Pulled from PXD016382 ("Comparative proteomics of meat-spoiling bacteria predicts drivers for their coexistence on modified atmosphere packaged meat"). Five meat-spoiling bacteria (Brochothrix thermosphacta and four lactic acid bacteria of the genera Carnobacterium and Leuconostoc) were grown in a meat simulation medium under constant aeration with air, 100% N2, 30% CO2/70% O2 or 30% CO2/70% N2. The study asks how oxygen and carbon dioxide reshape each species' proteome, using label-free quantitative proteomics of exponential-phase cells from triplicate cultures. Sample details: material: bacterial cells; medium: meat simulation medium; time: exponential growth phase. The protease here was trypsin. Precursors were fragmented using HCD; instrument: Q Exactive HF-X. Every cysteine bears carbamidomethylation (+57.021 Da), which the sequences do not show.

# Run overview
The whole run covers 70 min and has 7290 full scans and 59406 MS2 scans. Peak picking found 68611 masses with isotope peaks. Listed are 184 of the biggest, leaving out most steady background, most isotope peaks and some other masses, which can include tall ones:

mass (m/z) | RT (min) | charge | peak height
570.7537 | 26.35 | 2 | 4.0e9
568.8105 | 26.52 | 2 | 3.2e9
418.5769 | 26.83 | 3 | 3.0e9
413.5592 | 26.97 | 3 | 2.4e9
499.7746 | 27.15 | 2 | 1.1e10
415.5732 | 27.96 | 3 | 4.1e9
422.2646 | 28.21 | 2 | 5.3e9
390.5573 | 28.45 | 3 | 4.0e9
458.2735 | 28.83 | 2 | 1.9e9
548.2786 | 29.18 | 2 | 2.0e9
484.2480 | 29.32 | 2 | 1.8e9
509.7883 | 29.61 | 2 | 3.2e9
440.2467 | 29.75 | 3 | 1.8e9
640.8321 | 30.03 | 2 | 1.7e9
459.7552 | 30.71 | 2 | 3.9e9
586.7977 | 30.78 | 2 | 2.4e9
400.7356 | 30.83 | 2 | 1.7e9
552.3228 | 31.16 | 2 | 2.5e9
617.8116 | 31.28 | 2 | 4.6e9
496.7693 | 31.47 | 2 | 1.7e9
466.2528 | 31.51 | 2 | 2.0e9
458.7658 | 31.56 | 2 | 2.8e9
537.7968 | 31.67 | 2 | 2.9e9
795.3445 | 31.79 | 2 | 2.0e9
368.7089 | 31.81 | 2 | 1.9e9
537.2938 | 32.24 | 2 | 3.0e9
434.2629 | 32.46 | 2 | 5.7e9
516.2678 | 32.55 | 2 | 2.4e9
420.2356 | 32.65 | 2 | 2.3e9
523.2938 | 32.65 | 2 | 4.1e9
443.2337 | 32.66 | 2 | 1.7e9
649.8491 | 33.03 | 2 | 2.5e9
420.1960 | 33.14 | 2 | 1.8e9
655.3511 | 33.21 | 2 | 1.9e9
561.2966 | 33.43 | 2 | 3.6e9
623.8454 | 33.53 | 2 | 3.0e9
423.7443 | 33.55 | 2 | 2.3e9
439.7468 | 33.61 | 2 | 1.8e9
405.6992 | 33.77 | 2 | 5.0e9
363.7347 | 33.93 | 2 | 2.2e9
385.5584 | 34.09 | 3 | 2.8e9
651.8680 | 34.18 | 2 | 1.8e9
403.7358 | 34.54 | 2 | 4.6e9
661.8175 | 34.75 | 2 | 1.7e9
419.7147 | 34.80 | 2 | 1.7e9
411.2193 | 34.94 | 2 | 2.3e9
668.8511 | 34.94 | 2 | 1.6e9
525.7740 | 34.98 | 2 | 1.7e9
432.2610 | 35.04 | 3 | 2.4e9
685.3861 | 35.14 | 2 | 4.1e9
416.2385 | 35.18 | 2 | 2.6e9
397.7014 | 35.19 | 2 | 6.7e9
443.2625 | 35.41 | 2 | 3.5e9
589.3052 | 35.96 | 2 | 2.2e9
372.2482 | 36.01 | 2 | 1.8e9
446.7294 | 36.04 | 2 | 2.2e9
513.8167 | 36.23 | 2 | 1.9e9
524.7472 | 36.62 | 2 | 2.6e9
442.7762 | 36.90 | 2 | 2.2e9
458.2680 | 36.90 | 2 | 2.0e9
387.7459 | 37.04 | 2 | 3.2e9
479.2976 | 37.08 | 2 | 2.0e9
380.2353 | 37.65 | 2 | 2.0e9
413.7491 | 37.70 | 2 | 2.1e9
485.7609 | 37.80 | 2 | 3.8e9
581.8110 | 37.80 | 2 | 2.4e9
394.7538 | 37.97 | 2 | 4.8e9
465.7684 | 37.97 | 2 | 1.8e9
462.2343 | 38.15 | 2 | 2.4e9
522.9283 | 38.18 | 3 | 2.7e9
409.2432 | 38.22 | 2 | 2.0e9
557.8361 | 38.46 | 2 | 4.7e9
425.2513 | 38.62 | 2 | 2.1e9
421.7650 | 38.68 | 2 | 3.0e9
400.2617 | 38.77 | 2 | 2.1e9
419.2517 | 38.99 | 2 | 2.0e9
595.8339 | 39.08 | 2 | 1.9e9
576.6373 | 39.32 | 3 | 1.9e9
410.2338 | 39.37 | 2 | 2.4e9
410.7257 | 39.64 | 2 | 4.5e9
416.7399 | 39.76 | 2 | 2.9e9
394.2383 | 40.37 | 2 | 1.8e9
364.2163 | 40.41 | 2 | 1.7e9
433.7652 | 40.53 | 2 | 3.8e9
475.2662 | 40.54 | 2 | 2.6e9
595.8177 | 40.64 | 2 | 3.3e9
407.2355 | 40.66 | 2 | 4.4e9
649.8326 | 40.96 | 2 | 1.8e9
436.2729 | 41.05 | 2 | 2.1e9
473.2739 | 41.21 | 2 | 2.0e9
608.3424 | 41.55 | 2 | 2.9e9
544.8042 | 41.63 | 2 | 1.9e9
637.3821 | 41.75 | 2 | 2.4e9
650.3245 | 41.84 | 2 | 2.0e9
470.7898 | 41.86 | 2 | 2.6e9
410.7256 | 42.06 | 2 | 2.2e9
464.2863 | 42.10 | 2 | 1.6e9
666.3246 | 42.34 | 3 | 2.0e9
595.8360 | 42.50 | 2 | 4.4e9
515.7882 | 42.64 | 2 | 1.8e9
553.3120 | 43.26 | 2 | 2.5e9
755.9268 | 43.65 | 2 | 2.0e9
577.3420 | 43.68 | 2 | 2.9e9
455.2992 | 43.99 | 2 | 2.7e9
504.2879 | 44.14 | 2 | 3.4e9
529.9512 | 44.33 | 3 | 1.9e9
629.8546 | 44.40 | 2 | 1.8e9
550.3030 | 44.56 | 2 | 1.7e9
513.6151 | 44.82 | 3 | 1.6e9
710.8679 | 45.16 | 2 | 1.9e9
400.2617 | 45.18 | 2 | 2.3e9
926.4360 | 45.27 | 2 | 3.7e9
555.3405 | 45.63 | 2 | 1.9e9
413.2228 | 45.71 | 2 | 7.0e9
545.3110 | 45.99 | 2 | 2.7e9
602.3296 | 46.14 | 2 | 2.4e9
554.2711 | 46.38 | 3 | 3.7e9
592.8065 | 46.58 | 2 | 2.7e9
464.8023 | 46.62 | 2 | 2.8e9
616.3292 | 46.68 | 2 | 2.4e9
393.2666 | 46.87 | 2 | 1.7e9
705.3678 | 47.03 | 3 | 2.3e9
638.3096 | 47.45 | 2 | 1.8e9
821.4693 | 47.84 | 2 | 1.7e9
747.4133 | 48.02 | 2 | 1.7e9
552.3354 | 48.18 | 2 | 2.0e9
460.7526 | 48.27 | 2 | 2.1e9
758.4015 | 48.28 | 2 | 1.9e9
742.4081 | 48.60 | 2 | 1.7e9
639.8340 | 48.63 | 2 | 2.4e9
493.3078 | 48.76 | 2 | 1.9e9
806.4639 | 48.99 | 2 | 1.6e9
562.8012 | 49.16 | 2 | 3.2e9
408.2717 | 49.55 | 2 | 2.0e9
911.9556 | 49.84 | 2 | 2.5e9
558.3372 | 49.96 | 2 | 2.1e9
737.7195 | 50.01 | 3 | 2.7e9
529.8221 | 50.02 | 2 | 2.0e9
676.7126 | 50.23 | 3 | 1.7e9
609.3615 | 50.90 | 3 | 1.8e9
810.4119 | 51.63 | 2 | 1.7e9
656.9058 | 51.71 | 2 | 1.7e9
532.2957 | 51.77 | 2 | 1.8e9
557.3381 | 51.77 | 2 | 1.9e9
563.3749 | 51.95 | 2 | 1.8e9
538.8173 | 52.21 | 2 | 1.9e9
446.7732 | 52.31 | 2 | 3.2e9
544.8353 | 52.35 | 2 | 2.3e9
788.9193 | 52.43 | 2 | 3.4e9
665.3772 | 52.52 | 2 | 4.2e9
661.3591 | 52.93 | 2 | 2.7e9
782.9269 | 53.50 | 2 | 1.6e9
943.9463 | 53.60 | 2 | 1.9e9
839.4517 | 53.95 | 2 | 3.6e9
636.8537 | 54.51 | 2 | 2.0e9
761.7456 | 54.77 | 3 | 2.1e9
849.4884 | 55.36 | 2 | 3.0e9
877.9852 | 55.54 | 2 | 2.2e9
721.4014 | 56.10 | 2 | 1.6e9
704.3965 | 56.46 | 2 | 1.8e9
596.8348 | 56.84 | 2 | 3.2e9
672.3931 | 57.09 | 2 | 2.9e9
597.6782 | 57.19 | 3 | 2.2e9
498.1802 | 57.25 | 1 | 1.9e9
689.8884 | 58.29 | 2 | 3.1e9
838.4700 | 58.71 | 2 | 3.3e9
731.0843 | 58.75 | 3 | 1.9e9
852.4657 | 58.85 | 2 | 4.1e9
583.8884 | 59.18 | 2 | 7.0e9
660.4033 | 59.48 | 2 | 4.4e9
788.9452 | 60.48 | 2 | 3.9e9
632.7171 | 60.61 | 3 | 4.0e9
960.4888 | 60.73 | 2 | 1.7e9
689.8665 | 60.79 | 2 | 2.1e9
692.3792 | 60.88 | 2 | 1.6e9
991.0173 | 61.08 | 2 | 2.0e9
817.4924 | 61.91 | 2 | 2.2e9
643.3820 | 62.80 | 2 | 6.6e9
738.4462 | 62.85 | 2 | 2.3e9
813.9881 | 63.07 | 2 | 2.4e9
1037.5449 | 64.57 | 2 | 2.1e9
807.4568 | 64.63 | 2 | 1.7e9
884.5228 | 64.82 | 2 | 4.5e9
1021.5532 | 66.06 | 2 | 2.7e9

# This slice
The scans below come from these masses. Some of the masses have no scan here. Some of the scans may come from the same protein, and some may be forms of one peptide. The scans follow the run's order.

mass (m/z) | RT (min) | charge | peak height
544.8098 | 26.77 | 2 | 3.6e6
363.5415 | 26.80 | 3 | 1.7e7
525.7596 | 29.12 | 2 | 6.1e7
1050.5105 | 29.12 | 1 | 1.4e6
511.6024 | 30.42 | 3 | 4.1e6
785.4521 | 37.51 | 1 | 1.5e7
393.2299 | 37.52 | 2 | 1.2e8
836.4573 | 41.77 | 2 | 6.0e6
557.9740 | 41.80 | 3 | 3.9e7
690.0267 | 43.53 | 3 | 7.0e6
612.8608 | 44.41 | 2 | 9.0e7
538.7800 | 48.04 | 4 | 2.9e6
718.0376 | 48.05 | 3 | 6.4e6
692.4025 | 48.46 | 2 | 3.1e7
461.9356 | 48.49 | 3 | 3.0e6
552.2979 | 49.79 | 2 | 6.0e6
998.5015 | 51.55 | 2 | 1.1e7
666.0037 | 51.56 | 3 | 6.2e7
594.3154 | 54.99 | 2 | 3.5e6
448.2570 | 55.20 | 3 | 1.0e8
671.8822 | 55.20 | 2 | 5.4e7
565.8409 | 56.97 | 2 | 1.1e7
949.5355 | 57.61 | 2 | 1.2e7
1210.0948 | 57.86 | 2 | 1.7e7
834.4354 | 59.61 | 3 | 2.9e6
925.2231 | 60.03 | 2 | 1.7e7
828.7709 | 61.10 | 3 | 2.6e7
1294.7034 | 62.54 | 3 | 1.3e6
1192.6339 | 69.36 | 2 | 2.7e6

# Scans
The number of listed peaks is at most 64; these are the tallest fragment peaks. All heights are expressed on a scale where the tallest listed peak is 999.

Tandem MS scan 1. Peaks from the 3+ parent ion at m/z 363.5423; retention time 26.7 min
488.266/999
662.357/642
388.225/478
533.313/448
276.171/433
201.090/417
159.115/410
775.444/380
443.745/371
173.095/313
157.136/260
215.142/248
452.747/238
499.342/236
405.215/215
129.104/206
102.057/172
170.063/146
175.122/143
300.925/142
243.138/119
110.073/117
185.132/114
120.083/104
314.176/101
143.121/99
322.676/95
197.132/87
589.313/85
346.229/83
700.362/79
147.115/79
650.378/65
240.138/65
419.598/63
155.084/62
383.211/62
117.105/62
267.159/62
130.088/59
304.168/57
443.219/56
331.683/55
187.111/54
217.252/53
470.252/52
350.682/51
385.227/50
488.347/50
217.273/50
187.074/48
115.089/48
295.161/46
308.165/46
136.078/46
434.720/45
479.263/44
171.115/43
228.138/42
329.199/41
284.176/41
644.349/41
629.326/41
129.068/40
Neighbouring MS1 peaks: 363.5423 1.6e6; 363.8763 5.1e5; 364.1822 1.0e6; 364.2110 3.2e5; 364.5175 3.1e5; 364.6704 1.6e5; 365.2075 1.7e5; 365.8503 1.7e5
ID: IAEIEKETR
Probability correct: 99%
Also possible: nothing close
Protein: Adenylosuccinate lyase (CNY62_09015, A0A1D2LXH2)
Peaks accounted for: 102.06 -> imm. E | 157.14 -> a2+ | 173.10 -> internal-AE-CO | 175.12 -> y1+ | 185.13 -> b2+ | 201.09 -> internal-AE | 215.14 -> internal-EI-CO | 243.14 -> internal-EI | 267.16 -> y4++ | 276.17 -> y2+ | 314.18 -> b3+ | 322.68 -> y5-H2O++ | 331.68 -> y5++ | 388.23 -> y6++ | 405.22 -> y3+ | 443.22 -> internal-AEIE | 443.75 -> y7-H2O++ | 452.75 -> y7++ | 479.26 -> y8-H2O++ | 488.27 -> y8++ | 533.31 -> y4+ | 644.35 -> y5-H2O+ | 662.36 -> y5+ | 775.44 -> y6+

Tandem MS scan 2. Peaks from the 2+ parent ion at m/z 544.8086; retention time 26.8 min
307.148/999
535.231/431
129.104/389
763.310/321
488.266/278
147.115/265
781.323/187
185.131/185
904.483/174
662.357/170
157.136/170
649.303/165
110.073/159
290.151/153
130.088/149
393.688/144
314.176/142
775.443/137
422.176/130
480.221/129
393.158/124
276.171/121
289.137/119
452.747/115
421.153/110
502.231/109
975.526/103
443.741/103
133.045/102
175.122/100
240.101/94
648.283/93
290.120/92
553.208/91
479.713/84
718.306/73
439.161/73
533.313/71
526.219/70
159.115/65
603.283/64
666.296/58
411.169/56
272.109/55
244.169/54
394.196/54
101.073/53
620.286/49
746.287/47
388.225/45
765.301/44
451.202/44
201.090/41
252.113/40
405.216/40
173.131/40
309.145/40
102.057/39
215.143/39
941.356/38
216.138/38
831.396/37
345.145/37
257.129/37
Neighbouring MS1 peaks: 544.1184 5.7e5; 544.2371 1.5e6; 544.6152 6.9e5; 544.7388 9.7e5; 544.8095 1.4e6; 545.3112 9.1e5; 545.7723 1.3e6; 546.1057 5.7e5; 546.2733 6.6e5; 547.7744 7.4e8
Same neutral mass as scan 1, in a different charge state and at about the same time. Shared peaks include that scan's y2+, y3+, y4+, y5+, y6+, y6++, y7++ and y8++.
ID: IAEIEKETR
Probability correct: 99%
Also possible: nothing close
Protein: Adenylosuccinate lyase (CNY62_09015, A0A1D2LXH2)
Peaks accounted for: 102.06 -> imm. E | 157.14 -> a2+ | 175.12 -> y1+ | 185.13 -> b2+ | 276.17 -> y2+ | 314.18 -> b3+ | 388.23 -> y6++ | 405.22 -> y3+ | 443.74 -> y7-H2O++ | 452.75 -> y7++ | 488.27 -> y8++ | 533.31 -> y4+ | 662.36 -> y5+ | 775.44 -> y6+ | 904.48 -> y7+ | 975.53 -> y8+

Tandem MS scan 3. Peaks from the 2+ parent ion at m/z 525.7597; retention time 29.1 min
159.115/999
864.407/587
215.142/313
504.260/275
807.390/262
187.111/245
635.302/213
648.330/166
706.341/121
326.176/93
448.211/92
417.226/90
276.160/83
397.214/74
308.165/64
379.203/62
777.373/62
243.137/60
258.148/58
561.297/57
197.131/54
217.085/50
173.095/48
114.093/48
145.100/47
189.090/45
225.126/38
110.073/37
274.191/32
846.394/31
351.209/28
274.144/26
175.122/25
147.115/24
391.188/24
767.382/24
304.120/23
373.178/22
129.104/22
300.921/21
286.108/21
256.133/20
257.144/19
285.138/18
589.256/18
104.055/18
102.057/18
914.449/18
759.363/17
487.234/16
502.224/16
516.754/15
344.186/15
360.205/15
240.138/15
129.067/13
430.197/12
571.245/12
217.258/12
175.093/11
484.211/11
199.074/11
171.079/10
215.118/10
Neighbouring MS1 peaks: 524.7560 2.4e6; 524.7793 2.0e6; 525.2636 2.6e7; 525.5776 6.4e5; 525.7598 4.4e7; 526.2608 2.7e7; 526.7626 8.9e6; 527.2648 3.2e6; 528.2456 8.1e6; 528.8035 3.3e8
ID: SVSESLGDEK
Probability correct: 99%
Also possible: nothing close
Protein: Adenylosuccinate lyase (CNY62_09015, A0A1D2LXH2)
Peaks accounted for: 102.06 -> imm. E | 129.10 -> y1-H2O+ | 147.12 -> y1+ | 159.12 -> a2+ | 187.11 -> b2+ | 189.09 -> internal-SE-CO | 199.07 -> internal-SE-H2O | 217.09 -> internal-SE | 256.13 -> b3-H2O+ | 258.15 -> y2-H2O+ | 274.14 -> b3+ | 276.16 -> y2+ | 286.11 -> internal-SES-H2O | 304.12 -> internal-SES | 373.18 -> y3-H2O+ | 391.19 -> y3+ | 430.20 -> y4-H2O+ | 448.21 -> y4+ | 516.75 -> prec-H2O++ | 561.30 -> y5+ | 648.33 -> y6+ | 759.36 -> y7-H2O+ | 777.37 -> y7+ | 846.39 -> y8-H2O+ | 864.41 -> y8+
Probable second peptide in the scan: EITAMSGGQR/2 at m/z 525.26, with 175.12 -> y1+ | 243.14 -> b2+ | 344.19 -> b3+ | 360.21 -> y3+ | 417.23 -> y4+ | 504.26 -> y5+ | 635.30 -> y6+ | 706.34 -> y7+ | 807.39 -> y8+

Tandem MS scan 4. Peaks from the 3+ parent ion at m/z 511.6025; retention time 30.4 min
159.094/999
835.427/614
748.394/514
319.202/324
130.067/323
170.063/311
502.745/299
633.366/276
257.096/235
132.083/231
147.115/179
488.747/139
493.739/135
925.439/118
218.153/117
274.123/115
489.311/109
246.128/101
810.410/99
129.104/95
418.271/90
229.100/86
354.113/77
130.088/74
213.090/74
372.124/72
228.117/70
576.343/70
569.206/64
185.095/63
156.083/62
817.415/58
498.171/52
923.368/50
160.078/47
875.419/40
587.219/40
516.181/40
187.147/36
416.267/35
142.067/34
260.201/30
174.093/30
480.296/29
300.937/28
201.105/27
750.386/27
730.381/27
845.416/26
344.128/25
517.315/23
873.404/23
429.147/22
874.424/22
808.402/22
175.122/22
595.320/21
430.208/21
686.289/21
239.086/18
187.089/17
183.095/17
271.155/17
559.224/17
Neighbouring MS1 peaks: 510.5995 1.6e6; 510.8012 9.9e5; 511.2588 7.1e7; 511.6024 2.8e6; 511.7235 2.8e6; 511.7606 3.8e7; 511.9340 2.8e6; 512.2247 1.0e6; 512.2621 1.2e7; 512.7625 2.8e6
ID: not identified

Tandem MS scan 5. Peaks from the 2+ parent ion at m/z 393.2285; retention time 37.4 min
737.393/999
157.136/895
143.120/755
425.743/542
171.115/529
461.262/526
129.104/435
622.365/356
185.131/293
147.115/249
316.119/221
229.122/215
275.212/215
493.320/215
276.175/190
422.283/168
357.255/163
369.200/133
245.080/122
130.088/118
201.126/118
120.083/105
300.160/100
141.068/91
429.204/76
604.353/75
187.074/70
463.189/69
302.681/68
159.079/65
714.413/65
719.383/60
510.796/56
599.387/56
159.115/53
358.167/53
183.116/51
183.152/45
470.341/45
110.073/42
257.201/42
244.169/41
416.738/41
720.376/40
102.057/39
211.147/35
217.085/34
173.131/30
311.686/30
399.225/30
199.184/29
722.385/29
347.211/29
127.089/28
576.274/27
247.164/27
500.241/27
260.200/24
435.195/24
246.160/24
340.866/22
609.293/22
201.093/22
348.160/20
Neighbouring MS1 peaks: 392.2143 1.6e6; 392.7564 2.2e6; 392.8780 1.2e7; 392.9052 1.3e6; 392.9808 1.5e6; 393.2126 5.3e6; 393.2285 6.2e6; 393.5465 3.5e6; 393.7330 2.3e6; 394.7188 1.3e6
ID: ADELPIK
Probability correct: 90%
Also possible: nothing close
Protein: Serine--tRNA ligase (serS, A0A1D2L135)
Peaks accounted for: 102.06 -> imm. E | 129.10 -> y1-H2O+ | 130.09 -> y1-NH3+ | 147.12 -> y1+ | 159.08 -> a2+ | 187.07 -> b2+ | 260.20 -> y2+ | 316.12 -> b3+ | 357.26 -> y3+ | 429.20 -> b4+ | 470.34 -> y4+ | 599.39 -> y5+ | 714.41 -> y6+

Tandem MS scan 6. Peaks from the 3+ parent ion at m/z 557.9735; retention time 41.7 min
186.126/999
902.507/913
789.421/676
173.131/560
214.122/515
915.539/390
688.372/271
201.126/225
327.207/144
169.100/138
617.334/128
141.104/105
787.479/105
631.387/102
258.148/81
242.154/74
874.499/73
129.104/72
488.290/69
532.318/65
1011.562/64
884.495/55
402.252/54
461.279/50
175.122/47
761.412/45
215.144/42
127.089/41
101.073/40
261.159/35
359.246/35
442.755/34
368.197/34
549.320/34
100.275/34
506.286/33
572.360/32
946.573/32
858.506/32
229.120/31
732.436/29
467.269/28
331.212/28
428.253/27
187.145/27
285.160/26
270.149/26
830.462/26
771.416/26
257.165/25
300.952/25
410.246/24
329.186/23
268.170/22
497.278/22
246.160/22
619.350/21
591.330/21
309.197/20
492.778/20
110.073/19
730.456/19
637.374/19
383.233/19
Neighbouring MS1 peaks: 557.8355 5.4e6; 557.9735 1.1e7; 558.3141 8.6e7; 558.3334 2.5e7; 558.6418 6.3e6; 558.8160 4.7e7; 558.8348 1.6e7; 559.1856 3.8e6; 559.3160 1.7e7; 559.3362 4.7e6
ID: VEYVHTINGSGLAVGR
Probability correct: 90%
Also possible: nothing close
Protein: Serine--tRNA ligase (serS, A0A1D2L135)
Peaks accounted for: 110.07 -> imm. H | 175.12 -> y1+ | 201.13 -> a2+ | 229.12 -> b2+ | 331.21 -> y3+ | 402.25 -> y4+ | 572.36 -> y6+ | 591.33 -> y12++ | 830.46 -> y9+
Probable second peptide in the scan: NVLTAEEIAR/2 at m/z 558.31, with 214.12 -> b2+ | 246.16 -> y2+ | 327.21 -> b3+ | 359.25 -> y3+ | 428.25 -> b4+ | 488.29 -> y4+ | 617.33 -> y5+ | 688.37 -> y6+ | 789.42 -> y7+ | 902.51 -> y8+

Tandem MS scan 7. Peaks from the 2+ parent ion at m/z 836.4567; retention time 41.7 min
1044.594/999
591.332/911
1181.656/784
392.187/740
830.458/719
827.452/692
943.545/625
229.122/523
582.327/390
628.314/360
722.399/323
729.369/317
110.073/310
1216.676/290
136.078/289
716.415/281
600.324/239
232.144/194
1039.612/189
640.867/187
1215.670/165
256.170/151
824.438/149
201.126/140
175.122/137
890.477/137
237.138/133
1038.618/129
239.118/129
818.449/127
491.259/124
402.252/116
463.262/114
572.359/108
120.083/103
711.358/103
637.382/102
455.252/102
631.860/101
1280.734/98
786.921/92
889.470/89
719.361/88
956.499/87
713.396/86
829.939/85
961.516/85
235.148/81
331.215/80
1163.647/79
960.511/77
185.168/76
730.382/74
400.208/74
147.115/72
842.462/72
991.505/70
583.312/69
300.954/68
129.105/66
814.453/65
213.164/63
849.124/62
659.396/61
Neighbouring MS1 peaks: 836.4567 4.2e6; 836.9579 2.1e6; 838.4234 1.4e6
Same neutral mass as scan 6, at another charge and at about the same time. The peaks in common include scan 6's b2+, y1+, y3+, y4+, y6+, y9+ and y12++.
ID: VEYVHTINGSGLAVGR
Probability correct: 99%
Also possible: nothing close
Protein: Serine--tRNA ligase (serS, A0A1D2L135)
Peaks accounted for: 110.07 -> imm. H | 136.08 -> imm. Y | 175.12 -> y1+ | 201.13 -> a2+ | 229.12 -> b2+ | 232.14 -> y2+ | 237.14 -> internal-VH | 239.12 -> internal-HT | 331.22 -> y3+ | 392.19 -> b3+ | 402.25 -> y4+ | 463.26 -> a4+ | 491.26 -> b4+ | 572.36 -> y6+ | 582.33 -> y12-H2O++ | 591.33 -> y12++ | 600.32 -> a5+ | 628.31 -> b5+ | 631.86 -> y13-H2O++ | 640.87 -> y13++ | 659.40 -> y7+ | 711.36 -> b6-H2O+ | 713.40 -> y14-H2O++ | 716.42 -> y8+ | 722.40 -> y14++ | 729.37 -> b6+ | 786.92 -> y15++ | 824.44 -> b7-H2O+ | 827.45 -> prec-H2O++ | 830.46 -> y9+ | 943.55 -> y10+ | 956.50 -> b8+ | 1044.59 -> y11+ | 1163.65 -> y12-H2O+ | 1181.66 -> y12+ | 1280.73 -> y13+

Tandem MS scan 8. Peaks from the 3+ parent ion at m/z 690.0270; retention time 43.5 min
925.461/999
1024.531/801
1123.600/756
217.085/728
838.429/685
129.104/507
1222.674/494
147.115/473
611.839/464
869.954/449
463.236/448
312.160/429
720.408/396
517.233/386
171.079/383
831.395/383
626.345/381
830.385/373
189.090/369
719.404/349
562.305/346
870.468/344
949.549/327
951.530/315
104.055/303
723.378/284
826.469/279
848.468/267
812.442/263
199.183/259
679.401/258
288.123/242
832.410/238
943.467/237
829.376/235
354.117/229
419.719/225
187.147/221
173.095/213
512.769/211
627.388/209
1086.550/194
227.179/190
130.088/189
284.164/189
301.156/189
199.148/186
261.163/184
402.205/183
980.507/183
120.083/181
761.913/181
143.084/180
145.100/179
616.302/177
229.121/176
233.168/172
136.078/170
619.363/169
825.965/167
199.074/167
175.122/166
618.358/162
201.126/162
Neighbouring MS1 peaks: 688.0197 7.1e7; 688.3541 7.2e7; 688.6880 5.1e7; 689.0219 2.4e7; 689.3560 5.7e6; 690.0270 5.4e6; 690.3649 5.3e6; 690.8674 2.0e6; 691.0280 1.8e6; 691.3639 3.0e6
ID: unassigned

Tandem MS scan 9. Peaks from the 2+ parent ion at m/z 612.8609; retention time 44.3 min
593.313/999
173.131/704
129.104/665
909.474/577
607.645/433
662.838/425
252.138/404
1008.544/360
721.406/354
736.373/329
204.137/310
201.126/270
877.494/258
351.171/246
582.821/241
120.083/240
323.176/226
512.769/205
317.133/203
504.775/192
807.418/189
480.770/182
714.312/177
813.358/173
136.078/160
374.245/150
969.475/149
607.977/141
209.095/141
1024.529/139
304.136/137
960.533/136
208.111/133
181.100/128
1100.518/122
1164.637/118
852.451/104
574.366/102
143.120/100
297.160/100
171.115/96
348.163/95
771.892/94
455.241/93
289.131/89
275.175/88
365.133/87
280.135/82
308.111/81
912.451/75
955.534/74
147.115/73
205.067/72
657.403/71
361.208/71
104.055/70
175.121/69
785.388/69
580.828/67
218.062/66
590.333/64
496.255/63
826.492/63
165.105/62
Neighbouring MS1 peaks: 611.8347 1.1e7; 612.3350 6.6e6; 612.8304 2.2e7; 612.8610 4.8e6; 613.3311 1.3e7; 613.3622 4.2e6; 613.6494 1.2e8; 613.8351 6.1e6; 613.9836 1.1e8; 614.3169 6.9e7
ID: GLVENNPIIAGK
Probability correct: 90%
Also possible: nothing close
Protein: Adenylosuccinate lyase (CNY62_09015, A0A1D2LXH2)
Peaks accounted for: 129.10 -> y1-H2O+ | 143.12 -> a2+ | 147.12 -> y1+ | 171.12 -> b2+ | 204.14 -> y2+ | 275.18 -> y3+ | 826.49 -> y8+ | 955.53 -> y9+
Probable second peptide in the scan: QPAAFCGVVGMKPTYGR/3 at m/z 613.65, with 175.12 -> y1+ | 297.16 -> b3+ | 496.26 -> y4+ | 593.31 -> y5+ | 721.41 -> y6+ | 852.45 -> y7+ | 909.47 -> y8+ | 1008.54 -> y9+ | 1164.64 -> y11+

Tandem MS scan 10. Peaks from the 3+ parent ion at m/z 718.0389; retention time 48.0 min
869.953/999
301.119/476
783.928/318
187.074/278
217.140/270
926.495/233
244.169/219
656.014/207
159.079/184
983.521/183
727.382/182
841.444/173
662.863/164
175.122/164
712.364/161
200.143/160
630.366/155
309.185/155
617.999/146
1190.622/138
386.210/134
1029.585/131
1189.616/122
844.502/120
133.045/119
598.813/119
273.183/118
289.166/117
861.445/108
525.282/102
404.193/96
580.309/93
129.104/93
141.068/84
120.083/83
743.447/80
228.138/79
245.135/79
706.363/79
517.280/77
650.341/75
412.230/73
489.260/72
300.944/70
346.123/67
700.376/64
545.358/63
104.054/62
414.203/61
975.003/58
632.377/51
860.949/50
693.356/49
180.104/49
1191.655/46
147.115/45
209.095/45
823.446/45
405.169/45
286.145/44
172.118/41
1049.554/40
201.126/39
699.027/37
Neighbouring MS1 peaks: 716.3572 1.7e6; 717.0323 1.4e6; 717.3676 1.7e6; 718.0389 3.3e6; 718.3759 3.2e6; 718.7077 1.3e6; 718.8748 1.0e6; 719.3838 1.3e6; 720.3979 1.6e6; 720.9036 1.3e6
ID: GENLGDLEKFPEYDTLRR
Probability correct: 99%
Also possible: nothing close
Protein: Serine--tRNA ligase (serS, A0A1D2L135)
Peaks accounted for: 120.08 -> imm. F | 159.08 -> a2+ | 175.12 -> y1+ | 187.07 -> b2+ | 200.14 -> internal-NL-CO | 228.14 -> internal-NL | 273.18 -> y4++ | 286.15 -> internal-LGD | 301.12 -> b3+ | 386.21 -> a4+ | 412.23 -> y6++ | 414.20 -> b4+ | 525.28 -> y8++ | 545.36 -> y4+ | 598.81 -> y9++ | 618.00 -> y15+++ | 656.01 -> y16+++ | 662.86 -> y10++ | 699.03 -> y17+++ | 712.36 -> prec-NH3+++ | 727.38 -> y11++ | 783.93 -> y12++ | 823.45 -> y6+ | 841.44 -> y13++ | 860.95 -> y14-H2O++ | 861.45 -> y14-NH3++ | 869.95 -> y14++ | 926.50 -> y15++ | 975.00 -> y16-NH3++ | 983.52 -> y16++ | 1049.55 -> y8+
Probable second peptide in the scan: MICGQTILIDGGR/2 at m/z 717.38, with 245.14 -> b2+ | 289.17 -> y3+ | 404.19 -> y4+ | 405.17 -> b3+ | 517.28 -> y5+ | 630.37 -> y6+ | 743.45 -> y7+ | 844.50 -> y8+ | 1029.59 -> y10+ | 1189.62 -> y11+

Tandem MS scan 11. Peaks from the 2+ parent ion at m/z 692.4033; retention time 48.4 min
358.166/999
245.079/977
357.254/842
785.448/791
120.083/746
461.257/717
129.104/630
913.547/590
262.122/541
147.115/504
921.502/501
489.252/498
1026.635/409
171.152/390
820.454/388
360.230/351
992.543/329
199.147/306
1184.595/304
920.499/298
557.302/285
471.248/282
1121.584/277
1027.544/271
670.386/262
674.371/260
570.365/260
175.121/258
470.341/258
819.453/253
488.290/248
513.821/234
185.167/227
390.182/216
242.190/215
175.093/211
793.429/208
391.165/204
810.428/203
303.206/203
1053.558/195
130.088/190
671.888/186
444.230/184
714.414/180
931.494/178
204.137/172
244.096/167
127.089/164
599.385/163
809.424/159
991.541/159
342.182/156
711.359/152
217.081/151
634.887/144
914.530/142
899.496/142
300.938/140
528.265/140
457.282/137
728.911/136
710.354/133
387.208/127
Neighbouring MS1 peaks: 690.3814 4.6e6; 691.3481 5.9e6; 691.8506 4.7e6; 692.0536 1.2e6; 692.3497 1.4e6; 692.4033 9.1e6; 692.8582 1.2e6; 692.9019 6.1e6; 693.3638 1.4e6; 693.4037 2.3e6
Relative to scan 5, this peptide measures about 598.35 Da heavier. Shared peaks include scan 5's y1+, y3+, y4+, y5+ and y6+. Moved by the same mass: that scan's b4+ to 1027.54 (b9+ here).
ID: DEILKADELPIK
Probability correct: 99%
Also possible: nothing close
Protein: Serine--tRNA ligase (serS, A0A1D2L135)
Peaks accounted for: 129.10 -> y1-H2O+ | 130.09 -> y1-NH3+ | 147.12 -> y1+ | 242.19 -> y2-H2O+ | 245.08 -> b2+ | 357.25 -> y3+ | 358.17 -> b3+ | 457.28 -> y8++ | 470.34 -> y4+ | 471.25 -> b4+ | 513.82 -> y9++ | 570.37 -> y10++ | 599.39 -> y5+ | 634.89 -> y11++ | 670.39 -> b6+ | 714.41 -> y6+ | 785.45 -> y7+ | 913.55 -> y8+ | 1026.64 -> y9+ | 1027.54 -> b9+
Probable second peptide in the scan: FNEATGETLLMR/2 at m/z 691.35, with 175.12 -> y1+ | 262.12 -> b2+ | 391.17 -> b3+ | 819.45 -> y7+ | 920.50 -> y8+ | 991.54 -> y9+

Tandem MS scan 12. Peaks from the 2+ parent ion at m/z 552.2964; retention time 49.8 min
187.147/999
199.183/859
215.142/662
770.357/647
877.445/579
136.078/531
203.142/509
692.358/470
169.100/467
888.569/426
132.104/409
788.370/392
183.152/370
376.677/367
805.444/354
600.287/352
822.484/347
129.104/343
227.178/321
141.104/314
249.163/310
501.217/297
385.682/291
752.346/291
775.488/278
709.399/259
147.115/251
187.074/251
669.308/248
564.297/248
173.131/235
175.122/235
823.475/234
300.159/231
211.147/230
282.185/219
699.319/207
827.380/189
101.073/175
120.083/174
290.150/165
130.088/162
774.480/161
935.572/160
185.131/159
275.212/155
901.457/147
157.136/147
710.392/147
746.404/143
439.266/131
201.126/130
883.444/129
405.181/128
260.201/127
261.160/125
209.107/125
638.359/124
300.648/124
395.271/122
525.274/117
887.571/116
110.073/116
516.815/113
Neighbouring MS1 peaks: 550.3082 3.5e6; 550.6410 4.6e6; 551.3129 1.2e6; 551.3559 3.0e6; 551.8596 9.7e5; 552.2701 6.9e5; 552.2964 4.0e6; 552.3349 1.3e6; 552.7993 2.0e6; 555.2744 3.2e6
ID: HAEYVSTLAL
Probability correct: 99%
Also possible: nothing close
Protein: Adenylosuccinate lyase (CNY62_09015, A0A1D2LXH2)
Peaks accounted for: 110.07 -> imm. H | 132.10 -> y1+ | 136.08 -> imm. Y | 185.13 -> y2-H2O+ | 203.14 -> y2+ | 209.11 -> b2+ | 300.65 -> b5++ | 385.68 -> b7-H2O++ | 501.22 -> b4+ | 600.29 -> b5+ | 669.31 -> b6-H2O+ | 770.36 -> b7-H2O+ | 788.37 -> b7+ | 883.44 -> b8-H2O+ | 901.46 -> b8+

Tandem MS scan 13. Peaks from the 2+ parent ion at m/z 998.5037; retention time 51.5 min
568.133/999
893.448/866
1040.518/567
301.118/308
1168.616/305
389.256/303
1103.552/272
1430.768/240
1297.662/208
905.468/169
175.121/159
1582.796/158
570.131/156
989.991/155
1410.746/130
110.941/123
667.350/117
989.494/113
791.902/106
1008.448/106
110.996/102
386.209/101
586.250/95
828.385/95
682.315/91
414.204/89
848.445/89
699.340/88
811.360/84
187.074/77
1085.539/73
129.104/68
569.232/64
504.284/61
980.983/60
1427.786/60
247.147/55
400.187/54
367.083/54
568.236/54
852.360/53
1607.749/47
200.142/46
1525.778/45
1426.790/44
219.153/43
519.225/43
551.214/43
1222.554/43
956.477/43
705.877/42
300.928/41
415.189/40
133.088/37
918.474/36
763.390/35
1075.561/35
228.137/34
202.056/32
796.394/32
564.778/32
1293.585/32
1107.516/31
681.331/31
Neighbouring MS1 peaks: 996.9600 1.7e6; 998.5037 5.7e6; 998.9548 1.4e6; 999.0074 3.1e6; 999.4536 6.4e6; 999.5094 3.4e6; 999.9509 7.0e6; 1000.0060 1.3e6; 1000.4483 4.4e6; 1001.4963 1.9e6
Relative to scan 10, the neutral mass is about 156.10 Da lighter. The peaks in common include that scan's b2+, b3+, b4+ and y1+. Shifted by that mass, divided by the ion's charge: scan 10's y4+ to 389.26 (y3+ here), y6+ to 667.35 (y5+ here), y8+ to 893.45 (y7+ here), y12++ to 705.88 (y11++ here), y13++ to 763.39 (y12++ here).
ID: GENLGDLEKFPEYDTLR
Probability correct: 99%
Also possible: nothing close
Protein: Serine--tRNA ligase (serS, A0A1D2L135)
Peaks accounted for: 175.12 -> y1+ | 187.07 -> b2+ | 200.14 -> internal-NL-CO | 228.14 -> internal-NL | 301.12 -> b3+ | 386.21 -> a4+ | 389.26 -> y3+ | 400.19 -> internal-NLGD | 414.20 -> b4+ | 415.19 -> internal-GDLE | 504.28 -> y4+ | 569.23 -> b6-NH3+ | 586.25 -> b6+ | 667.35 -> y5+ | 681.33 -> b7-H2O+ | 682.32 -> b7-NH3+ | 699.34 -> b7+ | 705.88 -> y11++ | 763.39 -> y12++ | 791.90 -> y13++ | 796.39 -> y6+ | 811.36 -> b8-NH3+ | 828.39 -> b8+ | 848.45 -> y14++ | 893.45 -> y7+ | 905.47 -> y15++ | 956.48 -> b9+ | 989.49 -> prec-H2O++ | 989.99 -> prec-NH3++ | 1040.52 -> y8+ | 1075.56 -> a10+ | 1085.54 -> b10-H2O+ | 1103.55 -> b10+ | 1168.62 -> y9+ | 1297.66 -> y10+ | 1410.75 -> y11+ | 1525.78 -> y12+ | 1582.80 -> y13+ | 1607.75 -> b14+
Probable second peptide in the scan: FVVDNEADVGVAFDGDGDR/2 at m/z 998.96, with 247.15 -> b2+ | 519.23 -> y5+ | 852.36 -> y8+ | 1008.45 -> y10+ | 1107.52 -> y11+ | 1222.55 -> y12+ | 1293.59 -> y13+

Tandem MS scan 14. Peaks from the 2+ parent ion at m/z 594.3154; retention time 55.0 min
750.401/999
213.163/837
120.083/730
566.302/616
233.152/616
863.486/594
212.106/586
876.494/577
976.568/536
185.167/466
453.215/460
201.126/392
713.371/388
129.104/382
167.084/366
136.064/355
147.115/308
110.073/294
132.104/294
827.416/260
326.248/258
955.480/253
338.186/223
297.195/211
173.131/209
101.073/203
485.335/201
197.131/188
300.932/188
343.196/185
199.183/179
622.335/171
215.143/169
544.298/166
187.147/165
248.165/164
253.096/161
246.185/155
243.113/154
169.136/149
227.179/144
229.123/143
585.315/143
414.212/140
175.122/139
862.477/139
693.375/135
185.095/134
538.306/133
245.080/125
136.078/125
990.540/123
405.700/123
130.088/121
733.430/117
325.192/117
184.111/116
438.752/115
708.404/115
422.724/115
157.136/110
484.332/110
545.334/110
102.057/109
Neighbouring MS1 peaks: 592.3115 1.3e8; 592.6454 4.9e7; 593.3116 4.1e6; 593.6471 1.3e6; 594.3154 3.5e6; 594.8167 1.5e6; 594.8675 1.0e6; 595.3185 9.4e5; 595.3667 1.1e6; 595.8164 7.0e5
ID: SLHDIFNQTL
Probability correct: 99%
Also possible: nothing close
Protein: Aspartokinase (CNY62_12435, A0A1D2LWU8)
Peaks accounted for: 101.07 -> imm. Q | 110.07 -> imm. H | 120.08 -> imm. F | 132.10 -> y1+ | 173.13 -> a2+ | 201.13 -> b2+ | 215.14 -> y2-H2O+ | 233.15 -> y2+ | 338.19 -> b3+ | 405.70 -> b7-NH3++ | 414.21 -> b7++ | 453.22 -> b4+ | 538.31 -> a5+ | 566.30 -> b5+ | 585.32 -> prec-H2O++ | 713.37 -> b6+ | 827.42 -> b7+ | 955.48 -> b8+

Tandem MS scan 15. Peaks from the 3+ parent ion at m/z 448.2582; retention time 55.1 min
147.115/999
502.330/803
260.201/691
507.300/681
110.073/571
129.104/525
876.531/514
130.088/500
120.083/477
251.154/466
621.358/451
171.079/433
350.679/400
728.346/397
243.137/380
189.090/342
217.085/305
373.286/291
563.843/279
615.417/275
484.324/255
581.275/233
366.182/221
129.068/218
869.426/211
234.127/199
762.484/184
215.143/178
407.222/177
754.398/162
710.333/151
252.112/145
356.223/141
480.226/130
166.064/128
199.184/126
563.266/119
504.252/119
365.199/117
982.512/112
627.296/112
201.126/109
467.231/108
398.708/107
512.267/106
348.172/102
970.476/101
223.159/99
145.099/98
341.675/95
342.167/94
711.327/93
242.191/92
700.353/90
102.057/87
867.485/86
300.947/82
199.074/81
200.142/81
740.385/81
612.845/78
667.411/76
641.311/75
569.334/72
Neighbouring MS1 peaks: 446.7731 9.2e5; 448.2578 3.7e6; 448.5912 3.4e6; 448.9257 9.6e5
ID: TDLHNFIEIIK
Probability correct: 99%
Also possible: nothing close
Protein: Adenylosuccinate lyase (CNY62_09015, A0A1D2LXH2)
Peaks accounted for: 102.06 -> imm. E | 110.07 -> imm. H | 120.08 -> imm. F | 129.10 -> y1-H2O+ | 130.09 -> y1-NH3+ | 147.12 -> y1+ | 189.09 -> a2+ | 199.07 -> b2-H2O+ | 215.14 -> internal-IE-CO | 217.09 -> b2+ | 223.16 -> internal-LH-CO | 242.19 -> y2-H2O+ | 243.14 -> internal-IE | 251.15 -> internal-LH | 252.11 -> internal-HN | 260.20 -> y2+ | 356.22 -> internal-IEI | 365.20 -> internal-LHN | 366.18 -> internal-DLH | 373.29 -> y3+ | 467.23 -> b4+ | 480.23 -> internal-DLHN | 484.32 -> y4-H2O+ | 502.33 -> y4+ | 504.25 -> internal-NFIE | 507.30 -> y8++ | 512.27 -> internal-LHNF | 563.27 -> b5-H2O+ | 563.84 -> y9++ | 581.28 -> b5+ | 612.85 -> y10-NH3++ | 615.42 -> y5+ | 621.36 -> y10++ | 700.35 -> a6+ | 710.33 -> b6-H2O+ | 728.35 -> b6+ | 762.48 -> y6+ | 876.53 -> y7+ | 970.48 -> b8+

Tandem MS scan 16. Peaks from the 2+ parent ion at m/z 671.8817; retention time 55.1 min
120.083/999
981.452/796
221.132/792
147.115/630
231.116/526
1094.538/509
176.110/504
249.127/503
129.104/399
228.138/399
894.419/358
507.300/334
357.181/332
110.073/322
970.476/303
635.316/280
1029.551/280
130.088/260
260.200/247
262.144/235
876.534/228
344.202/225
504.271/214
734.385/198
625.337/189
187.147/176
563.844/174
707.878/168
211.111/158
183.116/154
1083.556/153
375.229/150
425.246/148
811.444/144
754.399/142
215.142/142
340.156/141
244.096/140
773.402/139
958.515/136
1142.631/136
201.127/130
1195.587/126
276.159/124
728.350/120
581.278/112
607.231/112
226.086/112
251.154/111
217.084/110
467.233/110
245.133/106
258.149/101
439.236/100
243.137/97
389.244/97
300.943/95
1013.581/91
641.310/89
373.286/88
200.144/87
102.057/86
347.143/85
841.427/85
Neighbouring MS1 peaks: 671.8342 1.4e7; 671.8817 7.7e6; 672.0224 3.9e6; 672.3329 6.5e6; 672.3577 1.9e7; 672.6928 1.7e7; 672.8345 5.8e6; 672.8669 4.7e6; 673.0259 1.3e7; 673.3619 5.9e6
The same neutral mass as scan 15, in a different charge state and at about the same time. Recurring here: that scan's b6+, b8+, y1+, y2+, y3+, y7+, y8++ and y9++.
ID: TDLHNFIEIIK
Probability correct: 99%
Also possible: nothing close
Protein: Adenylosuccinate lyase (CNY62_09015, A0A1D2LXH2)
Peaks accounted for: 102.06 -> imm. E | 110.07 -> imm. H | 120.08 -> imm. F | 129.10 -> y1-H2O+ | 130.09 -> y1-NH3+ | 147.12 -> y1+ | 217.08 -> b2+ | 260.20 -> y2+ | 373.29 -> y3+ | 439.24 -> a4+ | 467.23 -> b4+ | 507.30 -> y8++ | 563.84 -> y9++ | 581.28 -> b5+ | 728.35 -> b6+ | 841.43 -> b7+ | 876.53 -> y7+ | 970.48 -> b8+ | 1013.58 -> y8+ | 1083.56 -> b9+
Probable second peptide in the scan: FTLSCVMEIDK/2 at m/z 671.83, with 249.13 -> b2+ | 262.14 -> y2+ | 375.23 -> y3+ | 504.27 -> y4+ | 635.32 -> y5+ | 734.39 -> y6+ | 894.42 -> y7+ | 981.45 -> y8+ | 1094.54 -> y9+ | 1195.59 -> y10+

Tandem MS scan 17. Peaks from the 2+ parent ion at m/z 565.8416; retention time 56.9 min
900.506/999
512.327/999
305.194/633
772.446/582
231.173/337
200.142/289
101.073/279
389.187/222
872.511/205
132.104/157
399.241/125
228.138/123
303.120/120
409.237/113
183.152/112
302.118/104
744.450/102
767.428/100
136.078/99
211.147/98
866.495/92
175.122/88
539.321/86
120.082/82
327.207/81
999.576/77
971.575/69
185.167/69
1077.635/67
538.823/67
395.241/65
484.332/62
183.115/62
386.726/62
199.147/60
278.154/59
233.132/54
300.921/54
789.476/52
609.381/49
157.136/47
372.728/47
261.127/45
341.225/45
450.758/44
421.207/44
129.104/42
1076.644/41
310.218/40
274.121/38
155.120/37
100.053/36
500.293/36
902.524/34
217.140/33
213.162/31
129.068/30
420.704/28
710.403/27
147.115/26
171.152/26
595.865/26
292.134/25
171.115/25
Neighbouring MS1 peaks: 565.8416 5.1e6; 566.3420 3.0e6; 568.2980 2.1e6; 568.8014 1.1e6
ID: RLELPYQVL
Probability correct: 99%
Also possible: nothing close
Protein: Serine--tRNA ligase (serS, A0A1D2L135)
Peaks accounted for: 101.07 -> imm. Q | 132.10 -> y1+ | 136.08 -> imm. Y | 183.15 -> internal-LP-CO | 200.14 -> internal-QV-CO | 211.15 -> internal-LP | 213.16 -> y2-H2O+ | 228.14 -> internal-QV | 231.17 -> y2+ | 233.13 -> internal-PY-CO | 261.13 -> internal-PY | 292.13 -> internal-YQ | 305.19 -> b5++ | 341.23 -> y3-H2O+ | 386.73 -> b6++ | 389.19 -> internal-PYQ | 399.24 -> b3+ | 450.76 -> b7++ | 484.33 -> a4+ | 500.29 -> b8++ | 512.33 -> b4+ | 609.38 -> b5+ | 744.45 -> a6+ | 772.45 -> b6+ | 872.51 -> a7+ | 900.51 -> b7+ | 971.58 -> a8+ | 999.58 -> b8+

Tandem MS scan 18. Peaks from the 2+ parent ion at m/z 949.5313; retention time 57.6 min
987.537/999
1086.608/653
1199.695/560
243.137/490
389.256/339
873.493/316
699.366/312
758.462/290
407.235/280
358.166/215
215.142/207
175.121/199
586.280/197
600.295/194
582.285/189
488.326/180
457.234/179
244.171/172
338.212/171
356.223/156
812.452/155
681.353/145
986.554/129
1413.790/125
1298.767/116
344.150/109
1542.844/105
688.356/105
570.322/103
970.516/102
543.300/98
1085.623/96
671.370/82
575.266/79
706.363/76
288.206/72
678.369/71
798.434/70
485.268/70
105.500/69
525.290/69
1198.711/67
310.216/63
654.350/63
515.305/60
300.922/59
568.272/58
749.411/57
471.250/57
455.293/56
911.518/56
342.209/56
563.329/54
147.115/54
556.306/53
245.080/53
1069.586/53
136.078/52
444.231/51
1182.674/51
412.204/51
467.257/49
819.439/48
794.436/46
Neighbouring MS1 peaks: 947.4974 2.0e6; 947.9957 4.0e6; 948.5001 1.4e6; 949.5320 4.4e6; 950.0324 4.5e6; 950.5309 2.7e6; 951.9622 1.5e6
ID: ELIEDVLVNN(+0.98)GNVVTIR
Probability correct: 99%
Also possible: nothing close
Protein: Aspartokinase (CNY62_12435, A0A1D2LWU8)
Peaks accounted for: 175.12 -> y1+ | 215.14 -> a2+ | 243.14 -> b2+ | 245.08 -> internal-ED | 288.21 -> y2+ | 338.21 -> b3-H2O+ | 344.15 -> internal-EDV | 356.22 -> b3+ | 358.17 -> internal-IED | 389.26 -> y3+ | 457.23 -> internal-IEDV | 467.26 -> b4-H2O+ | 471.25 -> internal-LIED | 485.27 -> b4+ | 488.33 -> y4+ | 582.29 -> b5-H2O+ | 600.30 -> b5+ | 671.37 -> a6+ | 681.35 -> b6-H2O+ | 699.37 -> b6+ | 758.46 -> y7+ | 794.44 -> b7-H2O+ | 812.45 -> b7+ | 873.49 -> y8+ | 911.52 -> b8+ | 970.52 -> y9-NH3+ | 987.54 -> y9+ | 1069.59 -> y10-NH3+ | 1086.61 -> y10+ | 1182.67 -> y11-NH3+ | 1199.70 -> y11+ | 1298.77 -> y12+ | 1413.79 -> y13+ | 1542.84 -> y14+

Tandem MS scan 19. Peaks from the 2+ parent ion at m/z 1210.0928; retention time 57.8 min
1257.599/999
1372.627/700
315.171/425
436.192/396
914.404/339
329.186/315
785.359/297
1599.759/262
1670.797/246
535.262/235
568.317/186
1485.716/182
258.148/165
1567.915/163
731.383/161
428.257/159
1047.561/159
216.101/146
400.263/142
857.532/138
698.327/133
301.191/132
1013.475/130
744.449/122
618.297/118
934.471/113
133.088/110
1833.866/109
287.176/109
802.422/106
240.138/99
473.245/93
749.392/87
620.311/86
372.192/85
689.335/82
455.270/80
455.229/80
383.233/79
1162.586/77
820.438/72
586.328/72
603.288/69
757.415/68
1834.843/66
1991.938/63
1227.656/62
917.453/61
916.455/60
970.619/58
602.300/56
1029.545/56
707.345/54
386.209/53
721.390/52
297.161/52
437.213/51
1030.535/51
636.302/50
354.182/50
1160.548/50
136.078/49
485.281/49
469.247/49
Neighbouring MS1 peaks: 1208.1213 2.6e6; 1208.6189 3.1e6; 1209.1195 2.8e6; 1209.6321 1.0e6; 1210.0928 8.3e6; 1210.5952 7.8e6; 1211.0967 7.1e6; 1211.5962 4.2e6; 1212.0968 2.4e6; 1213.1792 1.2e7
ID: ISGAVGTYANIDPFVESYVCEK
Probability correct: 99%
Also possible: nothing close
Protein: Adenylosuccinate lyase (CNY62_09015, A0A1D2LXH2)
Peaks accounted for: 136.08 -> imm. Y | 216.10 -> internal-SGA | 240.14 -> b3-H2O+ | 258.15 -> b3+ | 301.19 -> a4+ | 315.17 -> internal-SGAV | 329.19 -> b4+ | 400.26 -> a5+ | 428.26 -> b5+ | 436.19 -> y3+ | 473.25 -> internal-IDPF | 485.28 -> b6+ | 535.26 -> y4+ | 568.32 -> b7-H2O+ | 586.33 -> b7+ | 698.33 -> y5+ | 731.38 -> b8-H2O+ | 749.39 -> b8+ | 785.36 -> y6+ | 802.42 -> b9-H2O+ | 820.44 -> b9+ | 914.40 -> y7+ | 917.45 -> b10-NH3+ | 934.47 -> b10+ | 1013.48 -> y8+ | 1029.55 -> b11-H2O+ | 1030.54 -> b11-NH3+ | 1047.56 -> b11+ | 1160.55 -> y9+ | 1162.59 -> b12+ | 1257.60 -> y10+ | 1372.63 -> y11+ | 1485.72 -> y12+ | 1599.76 -> y13+ | 1670.80 -> y14+ | 1833.87 -> y15+ | 1991.94 -> y17+

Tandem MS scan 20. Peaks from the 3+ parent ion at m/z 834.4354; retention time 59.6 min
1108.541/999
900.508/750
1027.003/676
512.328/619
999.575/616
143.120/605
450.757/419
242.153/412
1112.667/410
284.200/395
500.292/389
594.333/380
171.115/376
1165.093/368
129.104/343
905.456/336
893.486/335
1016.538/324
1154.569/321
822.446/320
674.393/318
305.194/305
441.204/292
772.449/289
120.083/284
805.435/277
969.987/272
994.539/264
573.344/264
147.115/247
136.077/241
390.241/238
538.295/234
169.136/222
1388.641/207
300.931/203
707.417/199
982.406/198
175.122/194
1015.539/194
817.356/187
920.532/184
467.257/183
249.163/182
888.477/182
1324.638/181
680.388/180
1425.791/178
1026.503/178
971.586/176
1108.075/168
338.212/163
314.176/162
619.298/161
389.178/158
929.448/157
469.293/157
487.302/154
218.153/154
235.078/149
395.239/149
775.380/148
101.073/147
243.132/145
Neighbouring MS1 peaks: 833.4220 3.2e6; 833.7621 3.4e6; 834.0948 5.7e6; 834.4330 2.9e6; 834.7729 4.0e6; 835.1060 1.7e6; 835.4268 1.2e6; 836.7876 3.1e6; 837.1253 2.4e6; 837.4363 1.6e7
ID: RLELPYQVLSM(+15.99)CTADLGFTAAK with an M+1 precursor
Probability correct: 99%
Also possible: nothing close
Protein: Serine--tRNA ligase (serS, A0A1D2L135)
Peaks accounted for: 101.07 -> imm. Q | 120.08 -> imm. F | 129.10 -> y1-H2O+ | 136.08 -> imm. Y | 147.12 -> y1+ | 218.15 -> y2+ | 305.19 -> b5++ | 390.24 -> y4+ | 450.76 -> b7++ | 500.29 -> b8++ | 512.33 -> b4+ | 594.33 -> y6+ | 707.42 -> y7+ | 772.45 -> b6+ | 822.45 -> y8+ | 893.49 -> y9+ | 900.51 -> b7+ | 971.59 -> a8+ | 994.54 -> y10+ | 999.58 -> b8+ | 1112.67 -> b9+ | 1154.57 -> y11+ | 1324.64 -> y13-CH4SO+ | 1388.64 -> y13+

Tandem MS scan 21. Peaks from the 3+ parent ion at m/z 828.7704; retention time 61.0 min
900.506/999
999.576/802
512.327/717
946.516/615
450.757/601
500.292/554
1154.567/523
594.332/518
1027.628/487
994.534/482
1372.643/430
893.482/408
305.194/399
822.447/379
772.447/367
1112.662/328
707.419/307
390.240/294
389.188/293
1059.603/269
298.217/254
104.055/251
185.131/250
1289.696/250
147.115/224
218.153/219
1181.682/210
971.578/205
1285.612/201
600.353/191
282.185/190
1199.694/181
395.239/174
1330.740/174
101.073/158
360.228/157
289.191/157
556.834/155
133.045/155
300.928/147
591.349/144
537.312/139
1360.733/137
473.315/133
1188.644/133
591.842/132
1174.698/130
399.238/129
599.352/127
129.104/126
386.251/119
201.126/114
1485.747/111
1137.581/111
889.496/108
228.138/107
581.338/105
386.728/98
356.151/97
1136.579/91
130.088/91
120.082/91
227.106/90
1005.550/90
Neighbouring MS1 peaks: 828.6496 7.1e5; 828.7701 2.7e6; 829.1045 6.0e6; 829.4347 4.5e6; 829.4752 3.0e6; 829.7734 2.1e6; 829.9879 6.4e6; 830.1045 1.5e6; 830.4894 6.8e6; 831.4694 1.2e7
Compared with scan 17, this peptide measures about 1353.62 Da heavier. Shared peaks include scan 17's b4+, b5++, b6+, b6++, b7+, b7++, b8+ and b8++.
ID: RLELPYQVLSMCTADLGFTAAK
Probability correct: 99%
Also possible: nothing close
Protein: Serine--tRNA ligase (serS, A0A1D2L135)
Peaks accounted for: 101.07 -> imm. Q | 104.06 -> imm. M | 120.08 -> imm. F | 129.10 -> y1-H2O+ | 130.09 -> y1-NH3+ | 133.05 -> imm. C(cam) | 147.12 -> y1+ | 201.13 -> y2-NH3+ | 218.15 -> y2+ | 228.14 -> internal-QV | 289.19 -> y3+ | 305.19 -> b5++ | 386.73 -> b6++ | 389.19 -> internal-PYQ | 390.24 -> y4+ | 399.24 -> b3+ | 450.76 -> b7++ | 500.29 -> b8++ | 512.33 -> b4+ | 537.31 -> y5+ | 556.83 -> b9++ | 591.35 -> b10-H2O++ | 591.84 -> b10-NH3++ | 594.33 -> y6+ | 600.35 -> b10++ | 707.42 -> y7+ | 772.45 -> b6+ | 822.45 -> y8+ | 893.48 -> y9+ | 900.51 -> b7+ | 971.58 -> a8+ | 994.53 -> y10+ | 999.58 -> b8+ | 1112.66 -> b9+ | 1154.57 -> y11+ | 1181.68 -> b10-H2O+ | 1199.69 -> b10+ | 1285.61 -> y12+ | 1330.74 -> b11+ | 1372.64 -> y13+
Probable second peptide in the scan: LALATELGADMVINVK/2 at m/z 829.48, with 185.13 -> b2+ | 298.22 -> b3+ | 360.23 -> y3+ | 473.32 -> y4+ | 599.35 -> b6+ | 889.50 -> y8+ | 946.52 -> y9+ | 1059.60 -> y10+ | 1188.64 -> y11+ | 1289.70 -> y12+ | 1360.73 -> y13+

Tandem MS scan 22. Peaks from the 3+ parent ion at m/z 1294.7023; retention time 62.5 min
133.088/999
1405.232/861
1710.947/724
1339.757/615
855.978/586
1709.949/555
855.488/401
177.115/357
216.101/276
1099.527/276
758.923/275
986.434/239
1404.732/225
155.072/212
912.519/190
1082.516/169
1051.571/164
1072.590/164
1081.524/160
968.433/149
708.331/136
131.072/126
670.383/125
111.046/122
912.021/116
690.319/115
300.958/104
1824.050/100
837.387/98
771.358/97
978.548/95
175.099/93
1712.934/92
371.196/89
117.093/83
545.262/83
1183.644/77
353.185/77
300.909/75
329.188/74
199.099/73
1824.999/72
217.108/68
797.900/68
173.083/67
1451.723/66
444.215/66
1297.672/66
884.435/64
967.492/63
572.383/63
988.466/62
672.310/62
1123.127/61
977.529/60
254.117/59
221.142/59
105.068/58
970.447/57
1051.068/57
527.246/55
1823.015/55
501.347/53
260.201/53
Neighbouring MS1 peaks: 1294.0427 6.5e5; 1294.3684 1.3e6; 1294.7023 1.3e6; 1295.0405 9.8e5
ID: unidentified

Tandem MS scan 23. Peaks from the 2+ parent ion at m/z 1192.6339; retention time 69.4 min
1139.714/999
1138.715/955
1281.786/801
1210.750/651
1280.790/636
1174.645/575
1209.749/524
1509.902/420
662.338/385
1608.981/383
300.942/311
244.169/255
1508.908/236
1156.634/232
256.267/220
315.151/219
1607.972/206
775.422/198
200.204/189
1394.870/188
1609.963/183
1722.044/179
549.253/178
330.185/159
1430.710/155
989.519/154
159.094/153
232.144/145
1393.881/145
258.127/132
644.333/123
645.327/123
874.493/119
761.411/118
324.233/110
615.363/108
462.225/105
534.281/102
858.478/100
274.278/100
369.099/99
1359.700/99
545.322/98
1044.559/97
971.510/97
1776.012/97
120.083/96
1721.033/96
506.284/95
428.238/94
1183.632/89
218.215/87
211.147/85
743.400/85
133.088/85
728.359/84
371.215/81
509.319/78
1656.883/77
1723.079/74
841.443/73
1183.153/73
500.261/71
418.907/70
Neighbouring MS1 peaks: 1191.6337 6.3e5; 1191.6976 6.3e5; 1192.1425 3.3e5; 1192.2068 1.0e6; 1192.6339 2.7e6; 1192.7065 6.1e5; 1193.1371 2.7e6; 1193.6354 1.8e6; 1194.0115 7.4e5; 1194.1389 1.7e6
ID: AWLEVEILADEAWAELGMIPK
Probability correct: 90%
Also possible: nothing close
Protein: Adenylosuccinate lyase (CNY62_09015, A0A1D2LXH2)
Peaks accounted for: 159.09 -> imm. W | 244.17 -> y2+ | 258.13 -> b2+ | 371.22 -> b3+ | 500.26 -> b4+ | 545.32 -> y5+ | 728.36 -> b6+ | 841.44 -> b7+ | 858.48 -> y8+ | 1044.56 -> y9+ | 1183.63 -> prec-H2O++ | 1359.70 -> y12+ | 1430.71 -> y13+ | 1656.88 -> y15+

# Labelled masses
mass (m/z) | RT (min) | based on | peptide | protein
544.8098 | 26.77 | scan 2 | IAEIEKETR | Adenylosuccinate lyase (A0A1D2LXH2)
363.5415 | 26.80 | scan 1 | IAEIEKETR | Adenylosuccinate lyase (A0A1D2LXH2)
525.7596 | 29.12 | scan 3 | SVSESLGDEK | Adenylosuccinate lyase (A0A1D2LXH2)
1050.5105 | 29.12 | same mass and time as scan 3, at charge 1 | SVSESLGDEK | Adenylosuccinate lyase (A0A1D2LXH2)
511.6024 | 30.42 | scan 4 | unlabelled | -
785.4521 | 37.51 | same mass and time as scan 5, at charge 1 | ADELPIK | serS
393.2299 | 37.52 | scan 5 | ADELPIK | serS
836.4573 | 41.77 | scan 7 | VEYVHTINGSGLAVGR | serS
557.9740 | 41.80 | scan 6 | VEYVHTINGSGLAVGR | serS
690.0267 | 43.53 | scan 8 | unlabelled | -
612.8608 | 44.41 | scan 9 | GLVENNPIIAGK | Adenylosuccinate lyase (A0A1D2LXH2)
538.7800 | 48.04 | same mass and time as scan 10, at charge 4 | GENLGDLEKFPEYDTLRR | serS
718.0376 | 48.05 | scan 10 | GENLGDLEKFPEYDTLRR | serS
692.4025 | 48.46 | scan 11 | DEILKADELPIK | serS
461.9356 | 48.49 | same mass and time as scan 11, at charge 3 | DEILKADELPIK | serS
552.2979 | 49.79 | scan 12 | HAEYVSTLAL | Adenylosuccinate lyase (A0A1D2LXH2)
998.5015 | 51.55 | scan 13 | GENLGDLEKFPEYDTLR | serS
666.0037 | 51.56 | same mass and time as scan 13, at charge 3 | GENLGDLEKFPEYDTLR | serS
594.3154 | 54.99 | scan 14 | SLHDIFNQTL | Aspartokinase (A0A1D2LWU8)
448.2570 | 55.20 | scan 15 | TDLHNFIEIIK | Adenylosuccinate lyase (A0A1D2LXH2)
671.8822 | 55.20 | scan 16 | TDLHNFIEIIK | Adenylosuccinate lyase (A0A1D2LXH2)
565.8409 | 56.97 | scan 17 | RLELPYQVL | serS
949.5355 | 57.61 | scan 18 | ELIEDVLVNN(+0.98)GNVVTIR | Aspartokinase (A0A1D2LWU8)
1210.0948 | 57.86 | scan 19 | ISGAVGTYANIDPFVESYVCEK | Adenylosuccinate lyase (A0A1D2LXH2)
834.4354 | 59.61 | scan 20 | RLELPYQVLSM(+15.99)CTADLGFTAAK with an M+1 precursor | serS
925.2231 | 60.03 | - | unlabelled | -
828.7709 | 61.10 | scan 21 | RLELPYQVLSMCTADLGFTAAK | serS
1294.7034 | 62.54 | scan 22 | unlabelled | -
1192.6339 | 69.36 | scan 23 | AWLEVEILADEAWAELGMIPK | Adenylosuccinate lyase (A0A1D2LXH2)

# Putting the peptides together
- Scans 1, 2, 3, 9, 12, 15, 16, 19 and 23: 7 peptides of Adenylosuccinate lyase (CNY62_09015, A0A1D2LXH2). These scans cover residues 22-42, 59-67, 76-85, 115-125, 180-201, 219-228 and 391-402 of its 433 residues.
- Scans 5, 6, 7, 10, 11, 13, 17, 20 and 21: 7 peptides of Serine--tRNA ligase (serS, A0A1D2L135). These scans cover residues 22-39, 242-253, 312-333 and 376-391 of its 424 residues.
- Scans 14 and 18: 2 peptides of Aspartokinase (CNY62_12435, A0A1D2LWU8). These scans cover residues 320-336 and 395-404 of its 404 residues.